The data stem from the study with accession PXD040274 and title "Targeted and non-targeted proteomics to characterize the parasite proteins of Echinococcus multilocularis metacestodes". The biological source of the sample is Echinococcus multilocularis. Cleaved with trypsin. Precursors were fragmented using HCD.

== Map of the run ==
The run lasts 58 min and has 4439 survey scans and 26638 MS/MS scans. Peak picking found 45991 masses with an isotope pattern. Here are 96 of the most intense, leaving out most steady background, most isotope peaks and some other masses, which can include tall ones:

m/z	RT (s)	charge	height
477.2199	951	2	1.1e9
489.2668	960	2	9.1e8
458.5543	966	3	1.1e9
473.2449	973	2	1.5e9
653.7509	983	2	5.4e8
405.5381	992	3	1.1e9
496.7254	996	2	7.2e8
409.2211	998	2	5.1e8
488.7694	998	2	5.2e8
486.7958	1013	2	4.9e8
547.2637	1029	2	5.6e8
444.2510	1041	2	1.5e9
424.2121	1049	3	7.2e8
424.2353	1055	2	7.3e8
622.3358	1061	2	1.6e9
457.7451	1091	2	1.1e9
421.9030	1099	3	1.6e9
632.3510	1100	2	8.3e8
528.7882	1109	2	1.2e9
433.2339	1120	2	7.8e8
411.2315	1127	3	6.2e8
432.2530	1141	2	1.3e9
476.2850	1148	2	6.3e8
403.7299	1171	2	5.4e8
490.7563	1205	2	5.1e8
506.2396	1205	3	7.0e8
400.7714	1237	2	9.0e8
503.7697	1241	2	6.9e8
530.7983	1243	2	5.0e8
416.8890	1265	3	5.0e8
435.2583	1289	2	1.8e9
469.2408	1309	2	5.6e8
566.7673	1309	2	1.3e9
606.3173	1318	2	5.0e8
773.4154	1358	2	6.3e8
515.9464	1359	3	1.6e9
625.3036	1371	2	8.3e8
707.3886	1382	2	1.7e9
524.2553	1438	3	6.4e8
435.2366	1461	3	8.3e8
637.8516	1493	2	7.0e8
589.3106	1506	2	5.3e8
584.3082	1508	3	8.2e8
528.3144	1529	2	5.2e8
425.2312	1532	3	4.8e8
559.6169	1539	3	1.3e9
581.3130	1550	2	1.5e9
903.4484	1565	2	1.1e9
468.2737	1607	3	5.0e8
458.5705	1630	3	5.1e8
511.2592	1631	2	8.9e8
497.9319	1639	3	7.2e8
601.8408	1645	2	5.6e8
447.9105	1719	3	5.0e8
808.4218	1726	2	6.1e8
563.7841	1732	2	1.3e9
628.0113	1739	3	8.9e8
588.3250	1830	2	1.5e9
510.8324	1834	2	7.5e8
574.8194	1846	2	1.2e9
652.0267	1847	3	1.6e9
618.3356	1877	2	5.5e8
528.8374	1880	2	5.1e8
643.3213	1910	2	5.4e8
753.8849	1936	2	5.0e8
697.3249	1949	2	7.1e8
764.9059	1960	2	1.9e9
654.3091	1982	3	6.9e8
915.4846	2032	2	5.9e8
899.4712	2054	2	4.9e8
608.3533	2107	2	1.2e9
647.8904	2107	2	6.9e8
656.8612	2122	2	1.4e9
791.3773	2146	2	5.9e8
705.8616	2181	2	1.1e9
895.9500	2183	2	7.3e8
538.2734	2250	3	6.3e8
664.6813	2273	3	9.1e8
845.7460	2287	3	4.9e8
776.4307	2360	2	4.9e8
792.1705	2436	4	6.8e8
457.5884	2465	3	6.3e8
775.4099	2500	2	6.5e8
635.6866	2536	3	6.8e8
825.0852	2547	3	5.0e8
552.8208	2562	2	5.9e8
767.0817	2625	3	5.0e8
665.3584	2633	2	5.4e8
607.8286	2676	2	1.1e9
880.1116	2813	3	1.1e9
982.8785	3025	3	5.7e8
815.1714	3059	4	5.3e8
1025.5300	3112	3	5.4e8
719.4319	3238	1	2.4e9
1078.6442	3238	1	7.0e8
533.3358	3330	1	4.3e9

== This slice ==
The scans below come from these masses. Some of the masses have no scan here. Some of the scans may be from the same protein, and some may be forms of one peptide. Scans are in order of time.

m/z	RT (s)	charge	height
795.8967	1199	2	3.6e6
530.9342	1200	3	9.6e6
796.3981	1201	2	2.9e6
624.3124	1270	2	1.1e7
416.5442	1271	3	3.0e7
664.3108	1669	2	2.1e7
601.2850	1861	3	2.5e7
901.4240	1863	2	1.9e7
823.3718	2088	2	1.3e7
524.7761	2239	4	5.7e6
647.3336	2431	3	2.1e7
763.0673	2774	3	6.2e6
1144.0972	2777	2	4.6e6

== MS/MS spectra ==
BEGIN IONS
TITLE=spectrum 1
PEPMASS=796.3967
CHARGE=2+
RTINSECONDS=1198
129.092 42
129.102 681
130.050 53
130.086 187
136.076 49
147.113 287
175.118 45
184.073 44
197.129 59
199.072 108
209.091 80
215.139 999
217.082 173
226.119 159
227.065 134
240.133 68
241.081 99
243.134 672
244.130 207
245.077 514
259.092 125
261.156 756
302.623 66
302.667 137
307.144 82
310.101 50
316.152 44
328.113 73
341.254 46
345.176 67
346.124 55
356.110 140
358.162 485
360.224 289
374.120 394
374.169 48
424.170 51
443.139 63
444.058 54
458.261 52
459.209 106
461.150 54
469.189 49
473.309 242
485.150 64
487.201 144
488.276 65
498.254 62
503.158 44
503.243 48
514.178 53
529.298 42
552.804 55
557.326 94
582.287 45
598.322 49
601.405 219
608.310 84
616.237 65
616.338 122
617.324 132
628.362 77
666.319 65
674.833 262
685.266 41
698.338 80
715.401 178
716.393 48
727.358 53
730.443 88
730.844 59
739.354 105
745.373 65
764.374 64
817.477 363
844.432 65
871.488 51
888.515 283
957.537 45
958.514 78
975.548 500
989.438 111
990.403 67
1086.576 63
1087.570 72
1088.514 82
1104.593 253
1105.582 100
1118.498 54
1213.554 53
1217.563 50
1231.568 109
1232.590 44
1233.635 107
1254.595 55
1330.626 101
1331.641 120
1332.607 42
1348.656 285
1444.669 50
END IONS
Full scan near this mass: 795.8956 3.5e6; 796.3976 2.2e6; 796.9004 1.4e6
ID: LEDEESASEKLVNK as its M+1 isotope [confident]
Source protein: Hypothetical transcript (EmuJ_000097300, A0A087VYE7)
Ion assignments: y(1) = 147.11 | y(2) = 261.16 | y(3) = 360.22 | y(4) = 473.31 | y(5) = 601.41 | y(6) = 730.44 | y(7) = 817.48 | y(8) = 888.52 | y(9) = 975.55 | y(9)^2+ = 488.28 | y(10) = 1104.59 | y(10)^2+ = 552.80 | y(11) = 1233.64 | y(11)^2+ = 617.32 | y(12) = 1348.66 | y(12)^2+ = 674.83 | y(13)^2+ = 739.35 | b(2) = 243.13 | b(3) = 358.16 | b(4) = 487.20 | b(5) = 616.24 | b(9) = 990.40 | b(10) = 1118.50 | b(11) = 1231.57 | b(12) = 1330.63 | b(13) = 1444.67 | y(1)-H2O = 129.10 | y(1)-NH3 = 130.09 | y(2)-NH3 = 244.13 | y(8)-NH3 = 871.49 | y(9)-H2O = 957.54 | y(9)-NH3 = 958.51 | y(10)-H2O = 1086.58 | y(10)-NH3 = 1087.57 | y(11)-H2O^2+ = 608.31 | y(12)-NH3 = 1331.64 | y(12)-NH3^2+ = 666.32 | y(13)-NH3^2+ = 730.84 | b(4)-H2O = 469.19 | b(6)-H2O = 685.27 | b(11)-H2O = 1213.55 | a(2) = 215.14 | a(4) = 459.21 | int. ES-H2O = 199.07 | int. ES = 217.08 | int. ED-H2O = 227.07 | int. EE-H2O = 241.08 | int. ED = 245.08 | int. EE = 259.09 | int. EES-H2O = 328.11 | int. KLV = 341.25 | int. SEK = 345.18 | int. EES = 346.12 | int. EDE-H2O = 356.11 | int. EDE = 374.12 | int. SEKL = 458.26 | int. DEES = 461.15

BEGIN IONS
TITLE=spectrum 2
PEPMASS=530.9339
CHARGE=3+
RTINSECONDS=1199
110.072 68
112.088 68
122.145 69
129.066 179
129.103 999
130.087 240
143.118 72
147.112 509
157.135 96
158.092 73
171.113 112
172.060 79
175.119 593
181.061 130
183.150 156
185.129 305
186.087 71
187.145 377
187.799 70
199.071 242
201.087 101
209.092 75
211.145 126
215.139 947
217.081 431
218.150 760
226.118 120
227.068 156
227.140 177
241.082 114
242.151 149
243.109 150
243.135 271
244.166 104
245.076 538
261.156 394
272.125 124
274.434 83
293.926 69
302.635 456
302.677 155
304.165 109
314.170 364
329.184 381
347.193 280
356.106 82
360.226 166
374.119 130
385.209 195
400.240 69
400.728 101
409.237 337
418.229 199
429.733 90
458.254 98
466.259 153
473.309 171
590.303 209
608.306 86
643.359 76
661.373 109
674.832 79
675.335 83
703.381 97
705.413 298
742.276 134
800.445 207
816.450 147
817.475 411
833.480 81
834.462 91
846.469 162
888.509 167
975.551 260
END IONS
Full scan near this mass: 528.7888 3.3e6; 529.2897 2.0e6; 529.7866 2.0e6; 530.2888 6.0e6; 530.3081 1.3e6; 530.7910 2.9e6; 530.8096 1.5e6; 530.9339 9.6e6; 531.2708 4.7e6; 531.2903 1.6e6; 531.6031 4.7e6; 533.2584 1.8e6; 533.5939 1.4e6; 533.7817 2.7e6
ID: LEDEESASEKLVNK [confident]
Source protein: Hypothetical transcript (EmuJ_000097300, A0A087VYE7)
Ion assignments: y(1) = 147.11 | y(2) = 261.16 | y(3) = 360.23 | y(4) = 473.31 | y(7) = 817.48 | y(7)^2+ = 409.24 | y(8) = 888.51 | y(9) = 975.55 | y(12)^2+ = 674.83 | b(2) = 243.14 | y(1)-H2O = 129.10 | y(1)-NH3 = 130.09 | y(7)-NH3 = 800.45 | y(7)-H2O^2+ = 400.24 | y(7)-NH3^2+ = 400.73 | y(11)-H2O^2+ = 608.31 | a(2) = 215.14 | int. EDE-H2O = 356.11 | int. EDE = 374.12 | y(12)^2+ M+1 = 675.34

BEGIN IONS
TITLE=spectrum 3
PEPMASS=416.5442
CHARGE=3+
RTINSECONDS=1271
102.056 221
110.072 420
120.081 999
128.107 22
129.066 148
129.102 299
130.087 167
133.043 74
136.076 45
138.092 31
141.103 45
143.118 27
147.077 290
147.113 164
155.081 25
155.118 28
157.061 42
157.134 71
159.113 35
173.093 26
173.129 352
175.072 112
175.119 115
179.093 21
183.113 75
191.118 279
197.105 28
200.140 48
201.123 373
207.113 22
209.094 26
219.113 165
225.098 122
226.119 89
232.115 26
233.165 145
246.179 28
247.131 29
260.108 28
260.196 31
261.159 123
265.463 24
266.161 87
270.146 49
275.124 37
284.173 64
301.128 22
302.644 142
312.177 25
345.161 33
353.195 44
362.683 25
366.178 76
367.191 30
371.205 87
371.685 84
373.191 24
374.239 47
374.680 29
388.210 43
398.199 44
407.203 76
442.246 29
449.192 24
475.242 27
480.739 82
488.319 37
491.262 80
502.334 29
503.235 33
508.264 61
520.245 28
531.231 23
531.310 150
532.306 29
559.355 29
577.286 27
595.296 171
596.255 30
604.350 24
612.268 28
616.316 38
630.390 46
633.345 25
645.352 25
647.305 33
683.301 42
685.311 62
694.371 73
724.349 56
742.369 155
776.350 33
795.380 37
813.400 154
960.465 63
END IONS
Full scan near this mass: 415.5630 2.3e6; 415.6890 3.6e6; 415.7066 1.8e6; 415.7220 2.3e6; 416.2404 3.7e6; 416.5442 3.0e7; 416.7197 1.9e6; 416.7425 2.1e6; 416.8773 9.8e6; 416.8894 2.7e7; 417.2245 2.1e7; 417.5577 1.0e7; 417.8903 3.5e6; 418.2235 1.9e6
ID: SSIFAFSHSHK [confident]
Source protein: Hypothetical transcript (EmuJ_000097300, A0A087VYE7)
Ion assignments: y(1) = 147.11 | y(2) = 284.17 | y(3) = 371.21 | y(4) = 508.26 | y(5) = 595.30 | y(6) = 742.37 | y(6)^2+ = 371.69 | y(7) = 813.40 | y(7)^2+ = 407.20 | y(8) = 960.47 | y(8)^2+ = 480.74 | b(2) = 175.07 | y(1)-H2O = 129.10 | y(1)-NH3 = 130.09 | y(2)-H2O = 266.16 | y(3)-H2O = 353.20 | y(5)-H2O = 577.29 | y(6)-H2O = 724.35 | y(6)-H2O^2+ = 362.68 | y(7)-H2O^2+ = 398.20 | b(2)-H2O = 157.06 | b(3)-H2O = 270.15 | a(2) = 147.08 | int. SI-CO = 173.13 | int. SI-H2O = 183.11 | int. FA-CO = 191.12 | int. SH-CO = 197.11 | int. SI = 201.12 | int. FA = 219.11 | int. SH = 225.10 | int. IF-CO = 233.17 | int. IF = 261.16 | int. SHSH = 449.19 | Imm-H = 110.07 | Imm-F = 120.08
Apparently also in the isolation window: DLHHIC[+57.0215]VLNK, 3+, precursor 416.89. Ions: b(3) = 366.18 | y(3) = 374.24 | b(4) = 503.24 | b(6) = 776.35

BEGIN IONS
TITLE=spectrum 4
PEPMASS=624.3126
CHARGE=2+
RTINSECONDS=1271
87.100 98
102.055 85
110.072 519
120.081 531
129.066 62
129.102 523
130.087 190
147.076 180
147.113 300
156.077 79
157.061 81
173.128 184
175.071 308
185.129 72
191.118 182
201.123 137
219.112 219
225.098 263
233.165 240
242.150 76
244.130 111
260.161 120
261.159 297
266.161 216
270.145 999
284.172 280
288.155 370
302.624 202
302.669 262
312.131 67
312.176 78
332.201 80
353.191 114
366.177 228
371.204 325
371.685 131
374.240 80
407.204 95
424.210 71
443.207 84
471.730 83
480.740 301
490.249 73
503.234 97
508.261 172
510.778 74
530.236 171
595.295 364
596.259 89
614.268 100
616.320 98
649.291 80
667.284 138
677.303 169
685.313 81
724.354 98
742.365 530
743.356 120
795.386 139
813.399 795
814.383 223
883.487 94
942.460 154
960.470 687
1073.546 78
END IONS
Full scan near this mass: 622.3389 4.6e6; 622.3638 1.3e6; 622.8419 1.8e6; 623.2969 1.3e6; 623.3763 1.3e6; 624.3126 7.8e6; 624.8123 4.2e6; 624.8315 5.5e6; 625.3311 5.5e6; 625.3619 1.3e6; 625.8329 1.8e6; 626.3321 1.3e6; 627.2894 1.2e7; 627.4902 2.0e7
Same neutral mass as scan 3, at another charge and at about the same time. Recurring here: scan 3's y(4), y(5), y(6), y(6)^2+, y(7), y(7)^2+, y(8) and y(8)^2+.
ID: SSIFAFSHSHK [confident]
Source protein: Hypothetical transcript (EmuJ_000097300, A0A087VYE7)
Ion assignments: y(1) = 147.11 | y(2) = 284.17 | y(3) = 371.20 | y(4) = 508.26 | y(5) = 595.30 | y(6) = 742.37 | y(6)^2+ = 371.69 | y(7) = 813.40 | y(7)^2+ = 407.20 | y(8) = 960.47 | y(8)^2+ = 480.74 | y(9) = 1073.55 | b(2) = 175.07 | b(3) = 288.16 | y(1)-H2O = 129.10 | y(1)-NH3 = 130.09 | y(2)-H2O = 266.16 | y(3)-H2O = 353.19 | y(4)-H2O = 490.25 | y(6)-H2O = 724.35 | y(7)-H2O = 795.39 | y(8)-H2O = 942.46 | y(8)-H2O^2+ = 471.73 | b(2)-H2O = 157.06 | b(3)-H2O = 270.15 | a(2) = 147.08 | a(3) = 260.16 | int. SI-CO = 173.13 | int. FA-CO = 191.12 | int. SI = 201.12 | int. FA = 219.11 | int. SH = 225.10 | int. IF-CO = 233.17 | int. IF = 261.16 | int. SHS = 312.13 | int. AFSH = 443.21 | Imm-H = 110.07 | Imm-F = 120.08
Apparently also in the isolation window: DLHHIC[+57.0215]VLNK, 2+, precursor 624.83. Ions: b(3) = 366.18 | y(3) = 374.24 | b(4) = 503.23 | b(5) = 616.32 | y(7) = 883.49

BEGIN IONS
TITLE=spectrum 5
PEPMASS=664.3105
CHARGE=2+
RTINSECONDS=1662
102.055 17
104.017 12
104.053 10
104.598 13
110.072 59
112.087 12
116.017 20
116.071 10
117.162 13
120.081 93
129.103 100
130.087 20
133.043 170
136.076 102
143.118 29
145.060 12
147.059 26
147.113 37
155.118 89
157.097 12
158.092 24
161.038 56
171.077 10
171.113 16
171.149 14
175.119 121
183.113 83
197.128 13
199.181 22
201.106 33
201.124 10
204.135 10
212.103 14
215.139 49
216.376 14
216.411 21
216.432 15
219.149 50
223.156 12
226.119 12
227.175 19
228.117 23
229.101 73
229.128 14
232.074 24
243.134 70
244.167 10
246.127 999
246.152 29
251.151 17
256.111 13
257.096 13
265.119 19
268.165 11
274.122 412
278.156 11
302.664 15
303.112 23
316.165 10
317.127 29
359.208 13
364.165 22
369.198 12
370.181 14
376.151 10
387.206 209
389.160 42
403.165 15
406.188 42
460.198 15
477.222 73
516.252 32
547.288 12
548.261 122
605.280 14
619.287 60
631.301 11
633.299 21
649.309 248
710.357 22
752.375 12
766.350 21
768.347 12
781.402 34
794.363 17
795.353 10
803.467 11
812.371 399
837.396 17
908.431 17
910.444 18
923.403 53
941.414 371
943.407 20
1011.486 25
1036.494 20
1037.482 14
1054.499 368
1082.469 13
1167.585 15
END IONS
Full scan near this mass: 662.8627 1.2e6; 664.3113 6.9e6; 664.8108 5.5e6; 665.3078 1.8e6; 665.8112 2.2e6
ID: C[+57.0215]LLEYTAAC[+57.0215]AR [confident]
Source protein: Hypothetical transcript (EmuJ_000097300, A0A087VYE7)
Ion assignments: y(1) = 175.12 | y(3) = 406.19 | y(4) = 477.22 | y(5) = 548.26 | y(6) = 649.31 | y(7) = 812.37 | y(8) = 941.41 | y(9) = 1054.50 | y(10) = 1167.59 | b(2) = 274.12 | b(3) = 387.21 | b(4) = 516.25 | b(9) = 1082.47 | y(1)-NH3 = 158.09 | y(2)-NH3 = 229.13 | y(3)-NH3 = 389.16 | y(4)-NH3 = 460.20 | y(6)-H2O = 631.30 | y(7)-H2O = 794.36 | y(7)-NH3 = 795.35 | y(8)-H2O = 923.40 | y(9)-H2O = 1036.49 | y(9)-NH3 = 1037.48 | b(2)-H2O = 256.11 | b(3)-H2O = 369.20 | a(1) = 133.04 | a(2) = 246.13 | a(3) = 359.21 | int. LL-CO = 199.18 | int. LE-CO = 215.14 | int. LL = 227.18 | int. AC[+57.0215] = 232.07 | int. LE = 243.13 | int. YT = 265.12 | int. AAC[+57.0215] = 303.11 | Imm-E = 102.06 | Imm-R-NH3 = 112.09 | Imm-Y = 136.08

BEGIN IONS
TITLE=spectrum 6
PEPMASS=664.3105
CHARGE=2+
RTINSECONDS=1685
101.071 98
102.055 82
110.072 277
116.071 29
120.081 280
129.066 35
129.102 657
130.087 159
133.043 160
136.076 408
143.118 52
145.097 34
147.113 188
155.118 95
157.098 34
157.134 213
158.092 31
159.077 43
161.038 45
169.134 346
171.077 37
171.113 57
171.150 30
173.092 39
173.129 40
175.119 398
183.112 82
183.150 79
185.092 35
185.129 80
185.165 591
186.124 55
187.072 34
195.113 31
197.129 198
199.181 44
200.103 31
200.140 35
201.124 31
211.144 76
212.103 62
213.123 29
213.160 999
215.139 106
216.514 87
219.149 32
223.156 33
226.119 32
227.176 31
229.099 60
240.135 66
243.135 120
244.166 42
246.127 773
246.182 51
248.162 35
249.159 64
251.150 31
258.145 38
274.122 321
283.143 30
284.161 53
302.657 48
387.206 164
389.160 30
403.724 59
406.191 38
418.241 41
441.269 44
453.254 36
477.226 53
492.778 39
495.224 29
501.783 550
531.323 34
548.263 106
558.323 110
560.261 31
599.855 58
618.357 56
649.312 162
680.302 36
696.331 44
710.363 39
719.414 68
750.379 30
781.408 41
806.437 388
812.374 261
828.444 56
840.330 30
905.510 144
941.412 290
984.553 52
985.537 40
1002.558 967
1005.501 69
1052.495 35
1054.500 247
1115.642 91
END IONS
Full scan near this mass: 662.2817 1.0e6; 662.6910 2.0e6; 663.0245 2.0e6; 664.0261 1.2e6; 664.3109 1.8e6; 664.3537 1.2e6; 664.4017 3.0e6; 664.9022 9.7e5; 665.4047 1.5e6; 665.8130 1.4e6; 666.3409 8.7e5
The same precursor as scan 5 and at about the same time. The peaks in common include scan 5's y(1), y(3), y(4), y(5), y(6), y(7), y(8) and y(9).
ID: C[+57.0215]LLEYTAAC[+57.0215]AR [confident]
Source protein: Hypothetical transcript (EmuJ_000097300, A0A087VYE7)
Ion assignments: y(1) = 175.12 | y(3) = 406.19 | y(4) = 477.23 | y(5) = 548.26 | y(6) = 649.31 | y(7) = 812.37 | y(8) = 941.41 | y(9) = 1054.50 | b(2) = 274.12 | b(3) = 387.21 | y(1)-NH3 = 158.09 | y(3)-NH3 = 389.16 | a(1) = 133.04 | a(2) = 246.13 | Imm-E = 102.06 | Imm-Y = 136.08
Apparently also in the isolation window: IVIPVSTSLKDR, 2+, precursor 664.40. Ions: b(2) = 213.16 | y(3) = 418.24 | y(4) = 531.32 | y(5) = 618.36 | y(7) = 806.44 | y(8) = 905.51 | y(9) = 1002.56 | y(10) = 1115.64

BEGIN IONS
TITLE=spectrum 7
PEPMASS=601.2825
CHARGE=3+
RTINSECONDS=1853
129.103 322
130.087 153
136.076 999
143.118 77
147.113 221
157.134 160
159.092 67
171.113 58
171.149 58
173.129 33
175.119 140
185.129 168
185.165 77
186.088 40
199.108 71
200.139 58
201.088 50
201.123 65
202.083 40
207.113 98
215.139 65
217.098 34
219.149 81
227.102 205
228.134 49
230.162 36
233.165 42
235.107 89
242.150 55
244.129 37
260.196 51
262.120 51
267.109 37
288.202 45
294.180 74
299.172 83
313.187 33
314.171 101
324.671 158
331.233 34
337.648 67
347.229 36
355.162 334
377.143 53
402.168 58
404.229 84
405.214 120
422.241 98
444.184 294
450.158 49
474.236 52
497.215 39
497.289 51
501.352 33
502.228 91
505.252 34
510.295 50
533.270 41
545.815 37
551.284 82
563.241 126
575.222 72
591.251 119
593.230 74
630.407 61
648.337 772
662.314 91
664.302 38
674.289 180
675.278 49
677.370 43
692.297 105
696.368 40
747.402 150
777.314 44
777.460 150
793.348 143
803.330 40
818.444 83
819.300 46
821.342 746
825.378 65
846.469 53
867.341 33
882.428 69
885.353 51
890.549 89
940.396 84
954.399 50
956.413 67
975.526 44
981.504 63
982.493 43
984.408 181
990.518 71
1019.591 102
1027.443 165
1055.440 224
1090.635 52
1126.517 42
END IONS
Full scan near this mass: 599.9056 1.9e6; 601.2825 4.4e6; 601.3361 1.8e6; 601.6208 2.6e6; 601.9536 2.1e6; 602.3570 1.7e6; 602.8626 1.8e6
ID: RDGDFTEYAVPEQFK [confident]
Source protein: Adenylyl cyclase-associated protein (EmuJ_000897100, A0A068YG57)
Ion assignments: y(1) = 147.11 | y(2) = 294.18 | y(3) = 422.24 | y(4) = 551.28 | y(5) = 648.34 | y(5)^2+ = 324.67 | y(6) = 747.40 | y(7) = 818.44 | y(8) = 981.50 | b(4) = 444.18 | b(5) = 591.25 | b(6) = 692.30 | b(7) = 821.34 | b(8) = 984.41 | b(9) = 1055.44 | y(1)-H2O = 129.10 | y(1)-NH3 = 130.09 | y(3)-H2O = 404.23 | y(3)-NH3 = 405.21 | y(4)-H2O = 533.27 | b(6)-H2O = 674.29 | b(6)-NH3 = 675.28 | b(6)-H2O^2+ = 337.65 | b(7)-H2O = 803.33 | b(7)-H2O^2+ = 402.17 | a(6) = 664.30 | a(7) = 793.35 | a(8) = 956.41 | a(9) = 1027.44 | int. AV-CO = 143.12 | int. AV = 171.11 | int. PE-CO = 199.11 | int. YA-CO = 207.11 | int. PE = 227.10 | int. YA = 235.11 | int. PEQ = 355.16 | int. PEQF = 502.23 | Imm-Y = 136.08

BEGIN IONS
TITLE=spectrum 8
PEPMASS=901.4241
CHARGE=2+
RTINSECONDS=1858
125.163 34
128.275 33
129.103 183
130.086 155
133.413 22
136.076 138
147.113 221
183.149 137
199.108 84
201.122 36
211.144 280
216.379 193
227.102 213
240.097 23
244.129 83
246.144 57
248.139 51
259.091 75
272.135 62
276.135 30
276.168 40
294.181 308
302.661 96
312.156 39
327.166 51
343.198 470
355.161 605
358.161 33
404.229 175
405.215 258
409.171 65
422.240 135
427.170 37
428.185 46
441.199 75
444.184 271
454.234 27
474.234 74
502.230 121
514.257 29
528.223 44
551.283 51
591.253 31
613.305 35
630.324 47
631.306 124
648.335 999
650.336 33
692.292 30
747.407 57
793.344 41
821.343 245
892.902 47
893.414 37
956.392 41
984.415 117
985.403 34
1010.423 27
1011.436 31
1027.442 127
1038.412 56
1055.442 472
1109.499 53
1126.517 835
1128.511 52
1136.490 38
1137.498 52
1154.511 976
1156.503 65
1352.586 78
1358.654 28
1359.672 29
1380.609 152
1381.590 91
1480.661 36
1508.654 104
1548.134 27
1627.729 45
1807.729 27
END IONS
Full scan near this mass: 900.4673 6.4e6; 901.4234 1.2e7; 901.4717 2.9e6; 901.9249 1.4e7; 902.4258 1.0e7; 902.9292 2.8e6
The same neutral mass as scan 7, at another charge and at about the same time. Recurring here: that scan's b(8), b(9), y(1), y(2), y(3), y(4), y(5) and y(6).
ID: RDGDFTEYAVPEQFK [confident]
Source protein: Adenylyl cyclase-associated protein (EmuJ_000897100, A0A068YG57)
Ion assignments: y(1) = 147.11 | y(2) = 294.18 | y(3) = 422.24 | y(4) = 551.28 | y(5) = 648.34 | y(6) = 747.41 | y(11) = 1358.65 | b(2) = 272.14 | b(4) = 444.18 | b(5) = 591.25 | b(7) = 821.34 | b(8) = 984.42 | b(9) = 1055.44 | b(9)^2+ = 528.22 | b(10) = 1154.51 | b(12) = 1380.61 | b(13) = 1508.65 | y(1)-H2O = 129.10 | y(1)-NH3 = 130.09 | y(3)-H2O = 404.23 | y(3)-NH3 = 405.22 | y(5)-H2O = 630.32 | y(5)-NH3 = 631.31 | y(14)-H2O = 1627.73 | b(9)-NH3 = 1038.41 | a(7) = 793.34 | a(9) = 1027.44 | a(10) = 1126.52 | precursor-NH3^2+ = 892.90 | int. PE-CO = 199.11 | int. PE = 227.10 | int. QF-CO = 248.14 | int. QF = 276.14 | int. PEQ = 355.16 | int. PEQF = 502.23 | Imm-Y = 136.08

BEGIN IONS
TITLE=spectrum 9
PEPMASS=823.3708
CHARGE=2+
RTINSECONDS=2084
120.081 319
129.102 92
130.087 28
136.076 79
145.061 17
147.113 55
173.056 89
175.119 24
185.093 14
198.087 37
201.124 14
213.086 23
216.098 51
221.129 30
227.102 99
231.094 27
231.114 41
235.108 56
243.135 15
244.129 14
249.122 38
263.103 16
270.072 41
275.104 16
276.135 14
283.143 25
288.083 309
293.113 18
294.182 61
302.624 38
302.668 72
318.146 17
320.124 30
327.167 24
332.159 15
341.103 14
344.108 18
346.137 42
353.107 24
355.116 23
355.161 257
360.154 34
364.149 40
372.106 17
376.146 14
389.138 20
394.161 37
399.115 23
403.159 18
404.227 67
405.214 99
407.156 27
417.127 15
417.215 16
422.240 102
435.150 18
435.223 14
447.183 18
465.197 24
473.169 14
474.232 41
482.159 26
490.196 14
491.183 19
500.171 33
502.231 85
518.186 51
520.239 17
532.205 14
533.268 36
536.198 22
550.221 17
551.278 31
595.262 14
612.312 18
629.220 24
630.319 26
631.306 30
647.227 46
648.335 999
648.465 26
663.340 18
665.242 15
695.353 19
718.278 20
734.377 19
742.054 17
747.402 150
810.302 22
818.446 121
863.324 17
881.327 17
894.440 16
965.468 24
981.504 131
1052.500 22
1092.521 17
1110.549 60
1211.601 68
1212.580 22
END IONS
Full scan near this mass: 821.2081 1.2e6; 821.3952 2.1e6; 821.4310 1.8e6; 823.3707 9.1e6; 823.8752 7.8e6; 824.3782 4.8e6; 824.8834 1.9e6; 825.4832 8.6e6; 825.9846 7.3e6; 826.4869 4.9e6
Compared with scan 7, this peptide measures about 156.10 Da lighter. Recurring here: that scan's y(1), y(2), y(3), y(4), y(5), y(6), y(7) and y(8). Shifted by that mass: that scan's b(4) to 288.08 (b(3) here), b(5) to 435.15 (b(4) here), b(6) to 536.20 (b(5) here), b(7) to 665.24 (b(6) here).
ID: DGDFTEYAVPEQFK [confident]
Source protein: Adenylyl cyclase-associated protein (EmuJ_000897100, A0A068YG57)
Ion assignments: y(1) = 147.11 | y(2) = 294.18 | y(3) = 422.24 | y(4) = 551.28 | y(5) = 648.34 | y(6) = 747.40 | y(7) = 818.45 | y(8) = 981.50 | y(9) = 1110.55 | y(10) = 1211.60 | b(2) = 173.06 | b(3) = 288.08 | b(4) = 435.15 | b(5) = 536.20 | b(6) = 665.24 | y(1)-H2O = 129.10 | y(1)-NH3 = 130.09 | y(3)-H2O = 404.23 | y(3)-NH3 = 405.21 | y(4)-H2O = 533.27 | y(5)-H2O = 630.32 | y(5)-NH3 = 631.31 | y(9)-H2O = 1092.52 | b(3)-H2O = 270.07 | b(5)-H2O = 518.19 | b(6)-H2O = 647.23 | b(7)-H2O = 810.30 | b(8)-H2O = 881.33 | a(2) = 145.06 | a(4) = 407.16 | int. FT-CO = 221.13 | int. PE = 227.10 | int. FT-H2O = 231.11 | int. YA = 235.11 | int. FT = 249.12 | int. DF = 263.10 | int. EY-H2O = 275.10 | int. QF = 276.14 | int. EY = 293.11 | int. GDF = 320.12 | int. DFT-H2O = 346.14 | int. PEQ = 355.16 | int. DFT = 364.15 | int. TEY = 394.16 | int. TEYA = 465.20 | int. PEQF = 502.23 | Imm-F = 120.08 | Imm-Y = 136.08

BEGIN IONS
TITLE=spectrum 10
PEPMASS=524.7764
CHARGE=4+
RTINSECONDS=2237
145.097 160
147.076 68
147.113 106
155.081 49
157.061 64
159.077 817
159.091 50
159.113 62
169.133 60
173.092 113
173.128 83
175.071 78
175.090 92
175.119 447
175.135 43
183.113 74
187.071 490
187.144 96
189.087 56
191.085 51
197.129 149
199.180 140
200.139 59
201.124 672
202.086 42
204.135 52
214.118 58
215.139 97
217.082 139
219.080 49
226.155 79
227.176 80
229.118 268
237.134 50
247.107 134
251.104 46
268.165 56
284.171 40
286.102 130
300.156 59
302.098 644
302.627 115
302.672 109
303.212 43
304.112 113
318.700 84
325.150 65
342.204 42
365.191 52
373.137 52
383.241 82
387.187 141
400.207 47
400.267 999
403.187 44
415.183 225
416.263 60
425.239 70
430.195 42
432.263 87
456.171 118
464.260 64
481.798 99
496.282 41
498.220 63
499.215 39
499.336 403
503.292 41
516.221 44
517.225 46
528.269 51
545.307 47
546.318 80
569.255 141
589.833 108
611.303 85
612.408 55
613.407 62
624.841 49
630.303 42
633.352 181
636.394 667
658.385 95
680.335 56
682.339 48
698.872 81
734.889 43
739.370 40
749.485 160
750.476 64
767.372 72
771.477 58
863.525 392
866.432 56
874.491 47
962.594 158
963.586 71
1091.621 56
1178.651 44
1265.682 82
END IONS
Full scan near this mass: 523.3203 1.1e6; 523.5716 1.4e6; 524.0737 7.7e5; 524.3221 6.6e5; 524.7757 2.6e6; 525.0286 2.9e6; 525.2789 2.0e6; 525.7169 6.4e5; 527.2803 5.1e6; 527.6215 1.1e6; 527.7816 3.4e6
ID: DADIITAMSSEVNIHVPKR [confident]
Source protein: Adenylyl cyclase-associated protein (EmuJ_000897100, A0A068YG57)
Ion assignments: y(1) = 175.12 | y(2) = 303.21 | y(3) = 400.27 | y(4) = 499.34 | y(5) = 636.39 | y(5)^2+ = 318.70 | y(6) = 749.49 | y(7) = 863.53 | y(7)^2+ = 432.26 | y(8) = 962.59 | y(8)^2+ = 481.80 | y(9)^2+ = 546.32 | y(10)^2+ = 589.83 | y(11)^2+ = 633.35 | y(12)^2+ = 698.87 | b(2) = 187.07 | b(3) = 302.10 | b(4) = 415.18 | b(5) = 528.27 | y(3)-NH3 = 383.24 | y(11)-NH3^2+ = 624.84 | b(6)-H2O = 611.30 | b(7)-H2O = 682.34 | a(2) = 159.08 | a(4) = 387.19 | int. TA-CO = 145.10 | int. SS-CO = 147.08 | int. TA-H2O = 155.08 | int. SS-H2O = 157.06 | int. VP-CO = 169.13 | int. TA = 173.09 | int. SS = 175.07 | int. IT-CO = 187.14 | int. SE-CO = 189.09 | int. MS-CO = 191.09 | int. VP = 197.13 | int. II-CO = 199.18 | int. DI-CO = 201.12 | int. VN = 214.12 | int. IT = 215.14 | int. SE = 217.08 | int. MS = 219.08 | int. PK = 226.16 | int. II = 227.18 | int. DI = 229.12 | int. HV = 237.13 | int. SSE-H2O = 286.10 | int. ADI = 300.16 | int. SSE = 304.11 | int. DII = 342.20 | int. NIH = 365.19 | int. SEVN = 430.20 | int. VNIH = 464.26

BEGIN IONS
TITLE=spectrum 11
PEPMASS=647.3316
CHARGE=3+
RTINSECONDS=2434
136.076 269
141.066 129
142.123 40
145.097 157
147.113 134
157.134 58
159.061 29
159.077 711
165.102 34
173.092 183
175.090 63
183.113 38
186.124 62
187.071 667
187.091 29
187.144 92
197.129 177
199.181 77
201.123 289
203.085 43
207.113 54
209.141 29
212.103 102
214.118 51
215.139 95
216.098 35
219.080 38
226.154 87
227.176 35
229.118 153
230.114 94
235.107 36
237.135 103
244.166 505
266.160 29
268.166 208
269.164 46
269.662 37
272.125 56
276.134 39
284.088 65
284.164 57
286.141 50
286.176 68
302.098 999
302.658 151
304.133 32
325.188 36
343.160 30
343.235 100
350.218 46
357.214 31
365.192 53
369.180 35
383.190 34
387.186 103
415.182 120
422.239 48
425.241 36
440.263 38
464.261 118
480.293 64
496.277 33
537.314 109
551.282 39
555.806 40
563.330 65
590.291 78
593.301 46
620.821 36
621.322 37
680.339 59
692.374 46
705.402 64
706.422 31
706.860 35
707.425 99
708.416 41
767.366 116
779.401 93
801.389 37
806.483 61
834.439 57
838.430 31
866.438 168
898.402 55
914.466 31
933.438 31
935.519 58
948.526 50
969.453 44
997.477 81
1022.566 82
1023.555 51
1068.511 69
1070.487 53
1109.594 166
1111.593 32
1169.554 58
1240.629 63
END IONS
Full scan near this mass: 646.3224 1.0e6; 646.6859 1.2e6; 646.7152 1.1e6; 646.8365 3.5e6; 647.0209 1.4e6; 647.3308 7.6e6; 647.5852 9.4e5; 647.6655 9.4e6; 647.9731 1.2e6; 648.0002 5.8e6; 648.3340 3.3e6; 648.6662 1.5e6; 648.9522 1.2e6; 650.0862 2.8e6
Relative to scan 10, this peptide measures about 156.10 Da lighter. Recurring here: that scan's b(2), b(3) and b(4). Moved by the same mass: that scan's y(2) to 147.11 (y(1) here), y(3) to 244.17 (y(2) here), y(4) to 343.24 (y(3) here), y(5) to 480.29 (y(4) here), y(7) to 707.43 (y(6) here).
ID: DADIITAMSSEVNIHVPK [confident]
Source protein: Adenylyl cyclase-associated protein (EmuJ_000897100, A0A068YG57)
Ion assignments: y(1) = 147.11 | y(2) = 244.17 | y(3) = 343.24 | y(4) = 480.29 | y(6) = 707.43 | y(7) = 806.48 | y(9) = 1022.57 | y(10) = 1109.59 | y(11) = 1240.63 | y(11)^2+ = 620.82 | y(13)^2+ = 706.86 | b(2) = 187.07 | b(3) = 302.10 | b(4) = 415.18 | y(2)-H2O = 226.15 | b(3)-H2O = 284.09 | a(2) = 159.08 | a(4) = 387.19 | int. TA-CO = 145.10 | int. TA = 173.09 | int. AM-CO = 175.09 | int. VN-CO = 186.12 | int. IT-CO = 187.14 | int. VP = 197.13 | int. II-CO = 199.18 | int. DI-CO = 201.12 | int. AM = 203.09 | int. HV-CO = 209.14 | int. VN = 214.12 | int. IT = 215.14 | int. MS = 219.08 | int. II = 227.18 | int. DI = 229.12 | int. HV = 237.14 | int. ITA-H2O = 268.17 | int. ITA = 286.18 | int. TAM = 304.13 | int. EVN = 343.16 | int. IHV = 350.22 | int. NIH = 365.19 | int. VNIH = 464.26 | y(11)^2+ M+1 = 621.32

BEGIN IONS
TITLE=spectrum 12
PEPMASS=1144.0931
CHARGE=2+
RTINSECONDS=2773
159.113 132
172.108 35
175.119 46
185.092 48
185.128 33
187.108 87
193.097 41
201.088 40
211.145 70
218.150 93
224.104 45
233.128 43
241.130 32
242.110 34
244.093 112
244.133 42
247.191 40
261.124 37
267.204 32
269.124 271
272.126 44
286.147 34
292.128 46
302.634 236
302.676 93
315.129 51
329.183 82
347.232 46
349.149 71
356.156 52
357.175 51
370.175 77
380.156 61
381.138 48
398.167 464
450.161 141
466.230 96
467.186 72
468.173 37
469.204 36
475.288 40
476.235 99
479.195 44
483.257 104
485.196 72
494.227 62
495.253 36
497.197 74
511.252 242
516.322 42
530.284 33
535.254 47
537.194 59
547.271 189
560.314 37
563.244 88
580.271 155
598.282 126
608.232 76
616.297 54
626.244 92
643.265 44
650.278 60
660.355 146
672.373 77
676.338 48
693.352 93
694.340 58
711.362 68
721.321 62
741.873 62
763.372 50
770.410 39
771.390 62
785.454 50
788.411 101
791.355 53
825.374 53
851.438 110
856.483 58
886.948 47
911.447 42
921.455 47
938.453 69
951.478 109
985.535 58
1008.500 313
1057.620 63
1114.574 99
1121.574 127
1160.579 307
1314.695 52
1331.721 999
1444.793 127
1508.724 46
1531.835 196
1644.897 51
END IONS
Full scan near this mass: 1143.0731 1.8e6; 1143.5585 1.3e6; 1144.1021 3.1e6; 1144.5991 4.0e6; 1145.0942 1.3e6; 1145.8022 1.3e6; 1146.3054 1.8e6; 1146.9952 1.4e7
ID: ASSPGNELSLPLLGYQLAEEAK [confident]
Source protein: Hypothetical transcript (EmuJ_000097300, A0A087VYE7)
Ion assignments: y(2) = 218.15 | y(4) = 476.24 | y(5) = 547.27 | y(6) = 660.36 | y(7) = 788.41 | y(8) = 951.48 | y(9) = 1008.50 | y(10) = 1121.57 | y(12) = 1331.72 | y(13) = 1444.79 | y(14) = 1531.84 | y(15) = 1644.90 | b(7) = 643.27 | y(3)-H2O = 329.18 | y(7)-H2O = 770.41 | y(7)-NH3 = 771.39 | y(12)-NH3 = 1314.70 | b(6)-NH3 = 497.20 | b(7)-NH3 = 626.24 | b(9)-H2O = 825.37 | b(10)-H2O = 938.45 | int. PGN = 269.12 | int. GYQ = 349.15 | int. SPGN = 356.16 | int. NEL = 357.18 | int. PGNE = 398.17 | int. PGNEL = 511.25 | int. PGNELS = 598.28 | int. PLLGYQ = 672.37

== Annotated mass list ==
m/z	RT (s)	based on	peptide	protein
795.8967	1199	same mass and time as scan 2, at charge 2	LEDEESASEKLVNK	Hypothetical transcript (A0A087VYE7)
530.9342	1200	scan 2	LEDEESASEKLVNK	Hypothetical transcript (A0A087VYE7)
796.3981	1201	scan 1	LEDEESASEKLVNK as its M+1 isotope	Hypothetical transcript (A0A087VYE7)
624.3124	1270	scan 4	SSIFAFSHSHK	Hypothetical transcript (A0A087VYE7)
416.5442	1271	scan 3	SSIFAFSHSHK	Hypothetical transcript (A0A087VYE7)
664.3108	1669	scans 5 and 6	C[+57.0215]LLEYTAAC[+57.0215]AR	Hypothetical transcript (A0A087VYE7)
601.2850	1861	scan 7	RDGDFTEYAVPEQFK	Adenylyl cyclase-associated protein (A0A068YG57)
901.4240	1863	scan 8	RDGDFTEYAVPEQFK	Adenylyl cyclase-associated protein (A0A068YG57)
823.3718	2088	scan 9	DGDFTEYAVPEQFK	Adenylyl cyclase-associated protein (A0A068YG57)
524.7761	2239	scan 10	DADIITAMSSEVNIHVPKR	Adenylyl cyclase-associated protein (A0A068YG57)
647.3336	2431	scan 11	DADIITAMSSEVNIHVPK	Adenylyl cyclase-associated protein (A0A068YG57)
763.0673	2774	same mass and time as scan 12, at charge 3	ASSPGNELSLPLLGYQLAEEAK	Hypothetical transcript (A0A087VYE7)
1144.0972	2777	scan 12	ASSPGNELSLPLLGYQLAEEAK	Hypothetical transcript (A0A087VYE7)

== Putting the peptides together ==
- Scans 1, 2, 3, 4, 5, 6 and 12: 4 peptides of Hypothetical transcript (EmuJ_000097300, A0A087VYE7). These scans cover residues 828-849, 856-866 and 872-896 of its 1156 residues.
- Scans 7, 8, 9, 10 and 11: 4 peptides of Adenylyl cyclase-associated protein (EmuJ_000897100, A0A068YG57). These scans cover residues 406-438 of its 470 residues.